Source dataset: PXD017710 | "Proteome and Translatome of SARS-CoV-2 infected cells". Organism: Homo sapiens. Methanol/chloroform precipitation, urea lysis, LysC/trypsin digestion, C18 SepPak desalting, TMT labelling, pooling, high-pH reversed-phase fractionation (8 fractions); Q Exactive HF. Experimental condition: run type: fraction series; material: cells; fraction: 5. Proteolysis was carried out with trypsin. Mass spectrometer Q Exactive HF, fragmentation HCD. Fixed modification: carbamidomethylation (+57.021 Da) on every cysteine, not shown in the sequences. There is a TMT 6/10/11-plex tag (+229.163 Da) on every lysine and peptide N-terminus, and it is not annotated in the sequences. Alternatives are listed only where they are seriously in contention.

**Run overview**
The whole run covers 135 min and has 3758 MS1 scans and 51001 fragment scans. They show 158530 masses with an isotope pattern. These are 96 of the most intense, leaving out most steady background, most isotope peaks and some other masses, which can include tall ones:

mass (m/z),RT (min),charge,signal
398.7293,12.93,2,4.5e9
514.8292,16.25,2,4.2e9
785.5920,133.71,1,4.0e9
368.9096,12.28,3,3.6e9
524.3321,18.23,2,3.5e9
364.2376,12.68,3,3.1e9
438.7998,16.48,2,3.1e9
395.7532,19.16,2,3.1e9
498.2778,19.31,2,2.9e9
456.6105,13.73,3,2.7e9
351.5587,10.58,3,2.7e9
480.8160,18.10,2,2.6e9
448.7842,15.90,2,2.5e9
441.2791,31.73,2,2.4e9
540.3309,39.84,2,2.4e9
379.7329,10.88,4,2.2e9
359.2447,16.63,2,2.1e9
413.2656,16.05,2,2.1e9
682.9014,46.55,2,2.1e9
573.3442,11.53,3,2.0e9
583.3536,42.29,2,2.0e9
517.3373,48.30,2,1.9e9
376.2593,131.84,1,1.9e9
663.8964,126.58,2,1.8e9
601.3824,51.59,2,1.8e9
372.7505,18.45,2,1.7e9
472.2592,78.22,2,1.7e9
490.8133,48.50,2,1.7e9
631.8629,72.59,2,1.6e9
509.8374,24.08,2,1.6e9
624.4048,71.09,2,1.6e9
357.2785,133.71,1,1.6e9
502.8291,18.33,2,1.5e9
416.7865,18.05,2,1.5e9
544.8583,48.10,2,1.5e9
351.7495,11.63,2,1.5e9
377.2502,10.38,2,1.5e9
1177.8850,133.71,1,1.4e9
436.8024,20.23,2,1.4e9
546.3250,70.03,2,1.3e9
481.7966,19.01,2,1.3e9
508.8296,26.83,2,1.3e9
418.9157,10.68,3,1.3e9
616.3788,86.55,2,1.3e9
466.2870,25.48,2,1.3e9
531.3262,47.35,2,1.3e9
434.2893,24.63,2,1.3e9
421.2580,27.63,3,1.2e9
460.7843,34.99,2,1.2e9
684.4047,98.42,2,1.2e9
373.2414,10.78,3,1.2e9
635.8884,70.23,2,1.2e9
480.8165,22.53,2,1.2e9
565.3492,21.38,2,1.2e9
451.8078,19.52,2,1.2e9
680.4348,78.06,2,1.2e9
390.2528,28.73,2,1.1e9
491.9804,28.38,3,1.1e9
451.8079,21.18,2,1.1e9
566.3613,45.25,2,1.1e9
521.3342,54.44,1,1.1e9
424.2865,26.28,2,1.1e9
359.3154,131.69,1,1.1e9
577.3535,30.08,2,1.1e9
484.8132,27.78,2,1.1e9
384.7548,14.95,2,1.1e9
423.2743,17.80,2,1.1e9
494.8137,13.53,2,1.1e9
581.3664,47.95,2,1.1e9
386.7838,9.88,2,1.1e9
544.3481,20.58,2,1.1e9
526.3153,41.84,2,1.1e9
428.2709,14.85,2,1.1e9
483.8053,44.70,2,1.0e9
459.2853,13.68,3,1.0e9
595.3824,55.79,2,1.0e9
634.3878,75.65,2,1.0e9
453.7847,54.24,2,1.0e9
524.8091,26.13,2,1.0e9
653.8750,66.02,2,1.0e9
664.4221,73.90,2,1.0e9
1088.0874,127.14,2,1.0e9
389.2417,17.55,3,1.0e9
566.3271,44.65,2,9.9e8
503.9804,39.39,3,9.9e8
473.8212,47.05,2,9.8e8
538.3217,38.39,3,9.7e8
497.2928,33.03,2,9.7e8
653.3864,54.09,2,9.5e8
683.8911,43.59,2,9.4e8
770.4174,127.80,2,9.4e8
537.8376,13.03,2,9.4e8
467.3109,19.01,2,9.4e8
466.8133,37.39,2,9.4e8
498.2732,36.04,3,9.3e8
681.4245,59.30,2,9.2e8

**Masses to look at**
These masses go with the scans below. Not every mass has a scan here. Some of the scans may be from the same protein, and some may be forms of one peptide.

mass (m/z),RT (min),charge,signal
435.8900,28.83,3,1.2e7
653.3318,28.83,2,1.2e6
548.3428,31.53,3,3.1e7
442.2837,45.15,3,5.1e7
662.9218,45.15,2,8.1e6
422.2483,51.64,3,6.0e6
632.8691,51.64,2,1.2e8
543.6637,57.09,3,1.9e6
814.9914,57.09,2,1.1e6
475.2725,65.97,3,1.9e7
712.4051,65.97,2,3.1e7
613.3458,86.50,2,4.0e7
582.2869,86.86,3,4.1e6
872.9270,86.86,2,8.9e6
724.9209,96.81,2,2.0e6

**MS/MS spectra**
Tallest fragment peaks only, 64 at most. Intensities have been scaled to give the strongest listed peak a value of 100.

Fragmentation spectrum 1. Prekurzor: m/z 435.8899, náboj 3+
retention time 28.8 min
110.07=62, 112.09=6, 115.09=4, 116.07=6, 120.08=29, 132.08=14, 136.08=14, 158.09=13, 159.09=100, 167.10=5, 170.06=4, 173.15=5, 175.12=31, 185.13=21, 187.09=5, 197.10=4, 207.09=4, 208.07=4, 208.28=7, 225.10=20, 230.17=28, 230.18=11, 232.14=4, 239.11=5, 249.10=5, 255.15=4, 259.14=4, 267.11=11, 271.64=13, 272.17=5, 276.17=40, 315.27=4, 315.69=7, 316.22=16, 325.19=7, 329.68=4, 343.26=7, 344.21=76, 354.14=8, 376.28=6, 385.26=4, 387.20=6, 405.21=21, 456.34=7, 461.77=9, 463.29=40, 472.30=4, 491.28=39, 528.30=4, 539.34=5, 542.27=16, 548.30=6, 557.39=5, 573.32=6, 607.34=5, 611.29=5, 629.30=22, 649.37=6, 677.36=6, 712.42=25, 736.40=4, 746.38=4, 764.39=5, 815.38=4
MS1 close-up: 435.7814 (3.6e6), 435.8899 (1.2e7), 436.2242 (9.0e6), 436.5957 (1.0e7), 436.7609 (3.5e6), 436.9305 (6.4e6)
Assigned peaks:
175.12 → y1 +R
276.17 → y2 +T
405.21 → y3 +E
542.27 → y4 +H
271.64 → y4++
629.30 → y5 +S
815.38 → y6 +W
344.21 → b1 +N
491.28 → b2 +F
677.36 → b3 +W
764.39 → b4 +S
158.09 → y1-NH3
259.14 → y2-NH3
387.20 → y3-H2O
611.29 → y5-H2O
746.38 → b4-H2O
316.22 → a1
463.29 → a2
649.37 → a3
736.40 → a4
197.10 → int(SH-CO)
207.09 → int(SH-H2O)
225.10 → int(SH)
239.11 → int(HE-CO)
249.10 → int(HE-H2O)
267.11 → int(HE)
354.14 → int(SHE)
110.07 → imm(H)
112.09 → imm(R-NH3)
120.08 → imm(F)
159.09 → imm(W)
230.17 → intact tag
What it could be:
#1 NFWSHETR	confident

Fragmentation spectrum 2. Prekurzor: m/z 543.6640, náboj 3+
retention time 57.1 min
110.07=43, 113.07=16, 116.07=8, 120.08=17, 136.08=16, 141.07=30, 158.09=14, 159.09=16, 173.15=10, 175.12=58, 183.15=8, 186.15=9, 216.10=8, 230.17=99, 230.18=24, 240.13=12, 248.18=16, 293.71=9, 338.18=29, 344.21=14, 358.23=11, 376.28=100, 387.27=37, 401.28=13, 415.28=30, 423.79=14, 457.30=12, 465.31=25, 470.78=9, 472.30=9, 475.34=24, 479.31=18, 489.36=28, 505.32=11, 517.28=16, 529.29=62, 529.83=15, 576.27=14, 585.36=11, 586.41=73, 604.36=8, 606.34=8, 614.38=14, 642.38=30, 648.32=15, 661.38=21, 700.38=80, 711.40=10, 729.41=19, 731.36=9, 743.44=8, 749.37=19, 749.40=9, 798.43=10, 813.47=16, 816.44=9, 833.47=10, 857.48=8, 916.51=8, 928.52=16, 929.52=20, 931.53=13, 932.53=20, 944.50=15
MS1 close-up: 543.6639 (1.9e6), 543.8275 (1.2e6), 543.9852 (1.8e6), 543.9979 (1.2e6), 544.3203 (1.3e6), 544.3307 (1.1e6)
Assigned peaks:
376.28 → y1 +K
489.36 → y2 +L
586.41 → y3 +P
293.71 → y3++
358.23 → b1 +Q
529.29 → b3 +GN
642.38 → b4 +L
729.41 → b5 +S
816.44 → b6 +S
944.50 → b7 +Q
711.40 → b5-H2O
798.43 → b6-H2O
614.38 → a4
916.51 → a7
230.17 → intact tag
What it could be:
#1 QGNLSSQVPLK	confident
Another precursor seems to contribute: NLQDLVR (2+, m/z 543.83): y1 175.12, y3 387.27, b2 457.30, b3 585.36, b4 700.38, y6 743.44, b5 813.47

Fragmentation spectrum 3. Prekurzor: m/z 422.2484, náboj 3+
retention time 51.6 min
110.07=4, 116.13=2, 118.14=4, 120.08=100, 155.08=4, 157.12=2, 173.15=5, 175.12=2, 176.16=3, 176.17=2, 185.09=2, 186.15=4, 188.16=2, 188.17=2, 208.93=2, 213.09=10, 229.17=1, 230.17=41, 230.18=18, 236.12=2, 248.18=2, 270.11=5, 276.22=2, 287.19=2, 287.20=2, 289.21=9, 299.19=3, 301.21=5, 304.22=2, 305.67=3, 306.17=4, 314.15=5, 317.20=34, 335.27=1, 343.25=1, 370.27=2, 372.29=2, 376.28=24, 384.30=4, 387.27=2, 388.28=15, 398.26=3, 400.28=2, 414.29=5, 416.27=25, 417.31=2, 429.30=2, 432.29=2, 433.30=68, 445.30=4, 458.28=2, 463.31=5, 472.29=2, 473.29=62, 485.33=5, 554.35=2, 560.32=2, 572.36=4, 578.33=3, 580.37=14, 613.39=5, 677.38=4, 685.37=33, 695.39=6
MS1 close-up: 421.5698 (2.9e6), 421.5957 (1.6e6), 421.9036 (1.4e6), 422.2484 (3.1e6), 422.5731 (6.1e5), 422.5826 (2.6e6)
Assigned peaks:
376.28 → y1 +K
433.30 → y2 +G
580.37 → y3 +F
695.39 → y4 +D
317.20 → b1 +S
416.27 → b2 +V
473.29 → b3 +G
685.37 → b5 +PD
677.38 → y4-H2O
398.26 → b2-H2O
289.21 → a1
388.28 → a2
445.30 → a3
155.08 → int(GP)
185.09 → int(PD-CO)
213.09 → int(PD)
270.11 → int(GPD)
120.08 → imm(F)
230.17 → intact tag
What it could be:
#1 SVGPDFGK	confident

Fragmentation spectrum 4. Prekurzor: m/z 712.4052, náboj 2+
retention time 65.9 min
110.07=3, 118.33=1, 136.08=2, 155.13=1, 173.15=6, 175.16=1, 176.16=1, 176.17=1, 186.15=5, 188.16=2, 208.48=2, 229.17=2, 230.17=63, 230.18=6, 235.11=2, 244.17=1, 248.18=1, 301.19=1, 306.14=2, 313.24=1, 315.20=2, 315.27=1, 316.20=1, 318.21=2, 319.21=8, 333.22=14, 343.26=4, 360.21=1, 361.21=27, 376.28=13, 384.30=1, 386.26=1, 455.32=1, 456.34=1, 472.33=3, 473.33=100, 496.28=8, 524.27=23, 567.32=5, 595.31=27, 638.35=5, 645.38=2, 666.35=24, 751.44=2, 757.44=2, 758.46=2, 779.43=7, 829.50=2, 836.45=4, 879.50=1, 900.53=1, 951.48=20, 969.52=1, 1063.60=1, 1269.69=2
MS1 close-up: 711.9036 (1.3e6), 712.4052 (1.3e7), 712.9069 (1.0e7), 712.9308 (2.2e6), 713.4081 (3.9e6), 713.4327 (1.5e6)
Assigned peaks:
376.28 → y1 +K
473.33 → y2 +P
645.38 → y4 +GD
758.46 → y5 +L
829.50 → y6 +A
900.53 → y7 +A
1063.60 → y8 +Y
361.21 → b1 +M
524.27 → b2 +Y
595.31 → b3 +A
666.35 → b4 +A
779.43 → b5 +L
836.45 → b6 +G
951.48 → b7 +D
455.32 → y2-H2O
333.22 → a1
496.28 → a2
567.32 → a3
638.35 → a4
751.44 → a5
235.11 → int(YA)
306.14 → int(YAA)
136.08 → imm(Y)
230.17 → intact tag
What it could be:
#1 MYAALGDPK	confident

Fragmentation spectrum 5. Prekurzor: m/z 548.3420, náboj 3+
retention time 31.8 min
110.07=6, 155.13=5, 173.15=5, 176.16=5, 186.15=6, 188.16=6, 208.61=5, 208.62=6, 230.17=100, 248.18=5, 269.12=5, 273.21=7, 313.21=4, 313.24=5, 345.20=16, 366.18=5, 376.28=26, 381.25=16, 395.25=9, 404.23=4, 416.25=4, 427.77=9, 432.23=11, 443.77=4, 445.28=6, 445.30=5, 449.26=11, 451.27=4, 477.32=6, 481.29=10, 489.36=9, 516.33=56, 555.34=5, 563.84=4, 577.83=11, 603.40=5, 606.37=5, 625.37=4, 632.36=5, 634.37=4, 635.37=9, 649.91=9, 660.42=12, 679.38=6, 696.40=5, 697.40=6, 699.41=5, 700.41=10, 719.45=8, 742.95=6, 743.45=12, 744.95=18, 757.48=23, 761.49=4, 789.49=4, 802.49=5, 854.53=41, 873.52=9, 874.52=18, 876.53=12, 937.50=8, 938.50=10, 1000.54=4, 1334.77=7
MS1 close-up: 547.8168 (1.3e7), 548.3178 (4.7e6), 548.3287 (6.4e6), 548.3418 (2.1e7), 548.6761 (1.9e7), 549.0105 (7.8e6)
Assigned peaks:
376.28 → y1 +K
489.36 → y2 +L
603.40 → y3 +N
660.42 → y4 +G
757.48 → y5 +P
854.53 → y6 +P
427.77 → y6++
649.91 → y8++ +SK
345.20 → b1 +D
432.23 → b2 +S
789.49 → b3 +K
395.25 → b3++
443.77 → b4++ +P
577.83 → b7++ +PGN
634.37 → b8++ +L
625.37 → b8-H2O++
404.23 → a2
761.49 → a3
269.12 → int(PGN)
366.18 → int(PPGN)
230.17 → intact tag
What it could be:
#1 DSKPPGNLK	confident

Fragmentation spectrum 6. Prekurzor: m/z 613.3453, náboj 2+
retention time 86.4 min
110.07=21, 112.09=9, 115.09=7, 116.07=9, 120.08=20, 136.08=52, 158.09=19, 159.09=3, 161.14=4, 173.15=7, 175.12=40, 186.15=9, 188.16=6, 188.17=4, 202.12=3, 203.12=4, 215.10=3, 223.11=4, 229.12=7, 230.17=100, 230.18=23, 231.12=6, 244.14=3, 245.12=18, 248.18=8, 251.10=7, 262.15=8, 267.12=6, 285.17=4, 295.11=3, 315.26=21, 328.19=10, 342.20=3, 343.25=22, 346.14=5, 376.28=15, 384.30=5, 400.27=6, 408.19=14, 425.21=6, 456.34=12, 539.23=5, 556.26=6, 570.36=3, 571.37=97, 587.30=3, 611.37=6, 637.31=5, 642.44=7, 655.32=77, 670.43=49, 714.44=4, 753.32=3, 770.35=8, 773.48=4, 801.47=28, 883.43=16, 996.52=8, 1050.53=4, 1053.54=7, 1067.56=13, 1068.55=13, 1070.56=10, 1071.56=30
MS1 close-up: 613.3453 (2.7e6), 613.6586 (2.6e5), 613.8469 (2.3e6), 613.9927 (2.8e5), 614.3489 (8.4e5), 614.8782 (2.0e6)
Assigned peaks:
175.12 → y1 +R
262.15 → y2 +S
425.21 → y3 +Y
556.26 → y4 +M
655.32 → y5 +V
770.35 → y6 +D
883.43 → y7 +L
343.25 → b1 +I
456.34 → b2 +L
571.37 → b3 +D
670.43 → b4 +V
801.47 → b5 +M
158.09 → y1-NH3
244.14 → y2-H2O
245.12 → y2-NH3
408.19 → y3-NH3
539.23 → y4-NH3
637.31 → y5-H2O
753.32 → y6-NH3
315.26 → a1
642.44 → a4
773.48 → a5
203.12 → int(VM-CO)
215.10 → int(DV)
223.11 → int(YS-CO)
229.12 → int(LD)
231.12 → int(VM)
251.10 → int(YS)
267.12 → int(MY-CO)
295.11 → int(MY)
328.19 → int(LDV)
346.14 → int(DVM)
112.09 → imm(R-NH3)
136.08 → imm(Y)
230.17 → intact tag
What it could be:
#1 ILDVMYSR	confident

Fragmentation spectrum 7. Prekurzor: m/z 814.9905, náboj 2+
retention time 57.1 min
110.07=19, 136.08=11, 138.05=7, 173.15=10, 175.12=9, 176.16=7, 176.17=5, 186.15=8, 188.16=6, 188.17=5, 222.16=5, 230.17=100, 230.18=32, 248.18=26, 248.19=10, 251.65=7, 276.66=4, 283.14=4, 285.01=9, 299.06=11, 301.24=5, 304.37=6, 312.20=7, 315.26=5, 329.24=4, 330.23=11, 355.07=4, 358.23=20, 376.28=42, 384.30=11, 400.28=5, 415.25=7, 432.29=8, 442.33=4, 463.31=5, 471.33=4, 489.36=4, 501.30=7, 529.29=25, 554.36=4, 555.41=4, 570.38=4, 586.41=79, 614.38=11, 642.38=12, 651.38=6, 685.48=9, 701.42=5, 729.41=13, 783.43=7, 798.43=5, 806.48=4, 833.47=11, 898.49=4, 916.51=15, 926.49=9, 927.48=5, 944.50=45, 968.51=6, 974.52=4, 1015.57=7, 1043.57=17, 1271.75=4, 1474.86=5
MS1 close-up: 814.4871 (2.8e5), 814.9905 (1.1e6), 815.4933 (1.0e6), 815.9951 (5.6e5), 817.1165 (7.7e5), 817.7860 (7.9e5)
Same neutral mass as scan 2, at another charge and at about the same time. Shared peaks include scan 2's b1, b3, b4, b5, b7, y1, y2 and y3.
Assigned peaks:
376.28 → y1 +K
489.36 → y2 +L
586.41 → y3 +P
685.48 → y4 +V
1271.75 → y10
358.23 → b1 +Q
415.25 → b2 +G
529.29 → b3 +N
642.38 → b4 +L
729.41 → b5 +S
944.50 → b7 +SQ
1043.57 → b8 +V
798.43 → b6-H2O
926.49 → b7-H2O
927.48 → b7-NH3
330.23 → a1
501.30 → a3
614.38 → a4
701.42 → a5
916.51 → a7
1015.57 → a8
806.48 → prec-NH3++
230.17 → intact tag
What it could be:
#1 QGNLSSQVPLK	confident

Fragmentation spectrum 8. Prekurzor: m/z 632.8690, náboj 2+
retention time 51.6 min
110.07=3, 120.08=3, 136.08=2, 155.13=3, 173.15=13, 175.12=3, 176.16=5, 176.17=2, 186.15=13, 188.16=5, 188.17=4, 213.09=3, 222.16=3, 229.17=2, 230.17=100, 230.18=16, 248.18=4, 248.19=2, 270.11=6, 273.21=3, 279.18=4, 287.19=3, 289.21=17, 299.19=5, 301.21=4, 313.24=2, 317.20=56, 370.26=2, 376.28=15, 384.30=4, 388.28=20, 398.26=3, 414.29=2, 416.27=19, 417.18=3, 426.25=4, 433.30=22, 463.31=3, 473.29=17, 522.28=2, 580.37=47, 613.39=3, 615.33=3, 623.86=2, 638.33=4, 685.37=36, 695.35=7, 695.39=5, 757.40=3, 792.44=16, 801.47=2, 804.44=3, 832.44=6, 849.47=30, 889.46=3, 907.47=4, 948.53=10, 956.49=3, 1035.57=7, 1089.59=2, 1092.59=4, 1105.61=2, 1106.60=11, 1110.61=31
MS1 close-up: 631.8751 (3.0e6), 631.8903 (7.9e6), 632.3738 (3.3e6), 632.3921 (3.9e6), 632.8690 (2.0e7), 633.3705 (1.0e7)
The same neutral mass as scan 3, at another charge and at about the same time. Shared peaks include that scan's b1, b2, b3, b5, y1, y2, y3 and y4.
Assigned peaks:
376.28 → y1 +K
433.30 → y2 +G
580.37 → y3 +F
695.39 → y4 +D
792.44 → y5 +P
849.47 → y6 +G
948.53 → y7 +V
317.20 → b1 +S
416.27 → b2 +V
473.29 → b3 +G
685.37 → b5 +PD
832.44 → b6 +F
889.46 → b7 +G
398.26 → b2-H2O
289.21 → a1
388.28 → a2
804.44 → a6
623.86 → prec-H2O++
213.09 → int(PD)
270.11 → int(GPD)
417.18 → int(GPDF)
120.08 → imm(F)
230.17 → intact tag
What it could be:
#1 SVGPDFGK	confident

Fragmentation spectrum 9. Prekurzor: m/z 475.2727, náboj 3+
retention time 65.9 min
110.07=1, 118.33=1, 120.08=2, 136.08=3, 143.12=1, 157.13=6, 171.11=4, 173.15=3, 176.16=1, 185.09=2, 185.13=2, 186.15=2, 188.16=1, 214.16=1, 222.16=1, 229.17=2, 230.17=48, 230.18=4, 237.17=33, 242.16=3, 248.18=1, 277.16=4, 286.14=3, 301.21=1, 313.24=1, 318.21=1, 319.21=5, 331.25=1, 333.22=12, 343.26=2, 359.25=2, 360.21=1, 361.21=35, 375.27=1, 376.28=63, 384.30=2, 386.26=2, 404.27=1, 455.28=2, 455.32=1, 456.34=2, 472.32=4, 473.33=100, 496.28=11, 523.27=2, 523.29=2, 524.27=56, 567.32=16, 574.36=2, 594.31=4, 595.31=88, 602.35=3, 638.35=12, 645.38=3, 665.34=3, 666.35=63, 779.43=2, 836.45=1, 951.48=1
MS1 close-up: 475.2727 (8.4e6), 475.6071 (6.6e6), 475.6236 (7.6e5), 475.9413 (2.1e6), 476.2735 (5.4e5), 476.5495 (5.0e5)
The same neutral mass as scan 4, in a different charge state and at about the same time. Recurring here: scan 4's b3, b4, b5, b6, b7, y1, y2 and y4.
Assigned peaks:
376.28 → y1 +K
473.33 → y2 +P
237.17 → y2++
645.38 → y4 +GD
361.21 → b1 +M
524.27 → b2 +Y
595.31 → b3 +A
666.35 → b4 +A
779.43 → b5 +L
836.45 → b6 +G
951.48 → b7 +D
359.25 → y1-NH3
455.32 → y2-H2O
333.22 → a1
496.28 → a2
567.32 → a3
638.35 → a4
143.12 → int(LG-CO)
157.13 → int(AL-CO)
171.11 → int(LG)
185.13 → int(AL)
286.14 → int(LGD)
136.08 → imm(Y)
230.17 → intact tag
What it could be:
#1 MYAALGDPK	confident

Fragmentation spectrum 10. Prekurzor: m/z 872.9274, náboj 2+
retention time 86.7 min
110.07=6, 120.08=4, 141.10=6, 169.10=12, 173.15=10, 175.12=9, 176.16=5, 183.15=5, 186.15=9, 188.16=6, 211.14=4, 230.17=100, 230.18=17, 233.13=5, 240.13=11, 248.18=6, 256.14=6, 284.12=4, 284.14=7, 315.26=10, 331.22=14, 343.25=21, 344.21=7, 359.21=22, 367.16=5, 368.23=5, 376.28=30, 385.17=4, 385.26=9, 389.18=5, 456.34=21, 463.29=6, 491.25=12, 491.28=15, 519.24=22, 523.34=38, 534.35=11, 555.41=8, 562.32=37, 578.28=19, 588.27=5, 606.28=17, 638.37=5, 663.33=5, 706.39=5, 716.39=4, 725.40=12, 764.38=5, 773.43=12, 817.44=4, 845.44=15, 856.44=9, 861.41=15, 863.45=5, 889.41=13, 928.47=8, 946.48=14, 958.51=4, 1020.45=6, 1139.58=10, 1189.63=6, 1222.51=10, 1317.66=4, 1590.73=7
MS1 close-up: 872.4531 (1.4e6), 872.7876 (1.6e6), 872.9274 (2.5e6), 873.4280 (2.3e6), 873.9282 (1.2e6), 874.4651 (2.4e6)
Assigned peaks:
376.28 → y1 +K
523.34 → y2 +F
638.37 → y3 +D
725.40 → y4 +S
856.44 → y5 +M
1139.58 → y7 +PW
359.21 → b1 +E
519.24 → b2 +C
606.28 → b3 +S
889.41 → b5 +PW
1020.45 → b6 +M
1222.51 → b8 +SD
588.27 → b3-H2O
331.22 → a1
491.25 → a2
578.28 → a3
861.41 → a5
120.08 → imm(F)
230.17 → intact tag
What it could be:
#1 ECSPWMSDFK	confident
Another precursor seems to contribute: ILVGPSEIGDASK (2+, m/z 872.52): b2 456.34, y3 534.35, b3 555.41, y5 706.39, y10 1189.63

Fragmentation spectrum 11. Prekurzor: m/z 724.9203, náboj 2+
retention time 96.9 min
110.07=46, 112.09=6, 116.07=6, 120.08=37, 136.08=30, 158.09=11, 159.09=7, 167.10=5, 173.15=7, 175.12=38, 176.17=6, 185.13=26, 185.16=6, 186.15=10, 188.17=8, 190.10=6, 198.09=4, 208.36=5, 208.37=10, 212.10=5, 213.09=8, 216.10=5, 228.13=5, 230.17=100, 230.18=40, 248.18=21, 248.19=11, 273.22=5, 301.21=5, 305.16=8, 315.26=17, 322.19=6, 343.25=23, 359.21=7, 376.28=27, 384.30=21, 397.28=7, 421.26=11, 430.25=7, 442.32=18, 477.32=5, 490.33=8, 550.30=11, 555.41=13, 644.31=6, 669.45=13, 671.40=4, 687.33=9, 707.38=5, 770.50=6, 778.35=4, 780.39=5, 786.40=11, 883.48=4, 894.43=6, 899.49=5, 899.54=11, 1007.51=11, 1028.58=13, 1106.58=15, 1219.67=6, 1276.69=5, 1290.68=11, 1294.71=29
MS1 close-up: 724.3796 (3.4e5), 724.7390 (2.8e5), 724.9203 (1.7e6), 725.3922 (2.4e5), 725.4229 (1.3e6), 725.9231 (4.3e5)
Assigned peaks:
175.12 → y1 +R
322.19 → y2 +F
421.26 → y3 +V
550.30 → y4 +E
780.39 → y6 +TE
894.43 → y7 +N
1007.51 → y8 +I
1106.58 → y9 +V
343.25 → b1 +L
442.32 → b2 +V
555.41 → b3 +I
669.45 → b4 +N
770.50 → b5 +T
899.54 → b6 +E
1028.58 → b7 +E
158.09 → y1-NH3
305.16 → y2-NH3
315.26 → a1
112.09 → imm(R-NH3)
120.08 → imm(F)
230.17 → intact tag
What it could be:
#1 LVINTEEVFR	confident

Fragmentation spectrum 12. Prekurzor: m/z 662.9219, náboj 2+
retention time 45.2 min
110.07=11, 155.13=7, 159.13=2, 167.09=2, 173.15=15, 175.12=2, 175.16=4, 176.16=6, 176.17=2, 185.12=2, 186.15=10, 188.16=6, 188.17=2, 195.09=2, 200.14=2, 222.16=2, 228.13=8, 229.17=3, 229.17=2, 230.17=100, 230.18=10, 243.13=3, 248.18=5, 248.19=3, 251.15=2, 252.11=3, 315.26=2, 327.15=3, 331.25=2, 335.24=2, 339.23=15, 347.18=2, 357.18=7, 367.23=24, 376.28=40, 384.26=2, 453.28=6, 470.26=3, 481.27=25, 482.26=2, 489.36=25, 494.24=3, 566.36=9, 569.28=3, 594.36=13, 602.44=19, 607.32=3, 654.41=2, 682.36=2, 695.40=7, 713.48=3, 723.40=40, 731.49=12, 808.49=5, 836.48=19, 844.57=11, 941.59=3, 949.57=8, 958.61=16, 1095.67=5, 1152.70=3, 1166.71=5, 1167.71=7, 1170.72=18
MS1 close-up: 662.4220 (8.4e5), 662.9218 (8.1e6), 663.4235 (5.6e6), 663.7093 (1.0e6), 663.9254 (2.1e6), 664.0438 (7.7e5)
Assigned peaks:
376.28 → y1 +K
489.36 → y2 +I
602.44 → y3 +I
731.49 → y4 +E
844.57 → y5 +L
958.61 → y6 +N
367.23 → b1 +H
481.27 → b2 +N
594.36 → b3 +L
723.40 → b4 +E
836.48 → b5 +I
949.57 → b6 +I
713.48 → y4-H2O
941.59 → y6-NH3
339.23 → a1
453.28 → a2
566.36 → a3
695.40 → a4
808.49 → a5
654.41 → prec-NH3++
200.14 → int(NL-CO)
228.13 → int(NL)
243.13 → int(LE)
357.18 → int(NLE)
470.26 → int(NLEI)
110.07 → imm(H)
230.17 → intact tag
What it could be:
#1 HNLEIIK	confident

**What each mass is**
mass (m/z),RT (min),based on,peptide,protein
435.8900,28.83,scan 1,NFWSHETR,PRKDC
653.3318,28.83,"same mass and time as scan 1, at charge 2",NFWSHETR,PRKDC
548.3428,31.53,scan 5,DSKPPGNLK,PRKDC
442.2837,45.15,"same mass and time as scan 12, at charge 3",HNLEIIK,PRKDC
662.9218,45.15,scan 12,HNLEIIK,PRKDC
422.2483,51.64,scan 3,SVGPDFGK,PRKDC
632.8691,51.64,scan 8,SVGPDFGK,PRKDC
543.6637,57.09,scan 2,QGNLSSQVPLK,PRKDC
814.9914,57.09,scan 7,QGNLSSQVPLK,PRKDC
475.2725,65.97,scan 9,MYAALGDPK,PRKDC
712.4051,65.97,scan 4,MYAALGDPK,PRKDC
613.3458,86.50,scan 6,ILDVMYSR,PRKDC
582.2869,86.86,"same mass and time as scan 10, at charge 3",ECSPWMSDFK,PRKDC
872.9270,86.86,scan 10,ECSPWMSDFK,PRKDC
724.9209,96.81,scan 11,LVINTEEVFR,PRKDC

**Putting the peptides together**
- Scans 1, 2, 3, 4, 5, 6, 7, 8, 9, 10, 11 and 12: 9 peptides of DNA-dependent protein kinase catalytic subunit (PRKDC, P78527). These scans cover residues 1876-1883, 2149-2158, 2233-2239, 2523-2530, 2695-2702, 3148-3158, 3613-3621 and 3673-3691 of its 4128 residues.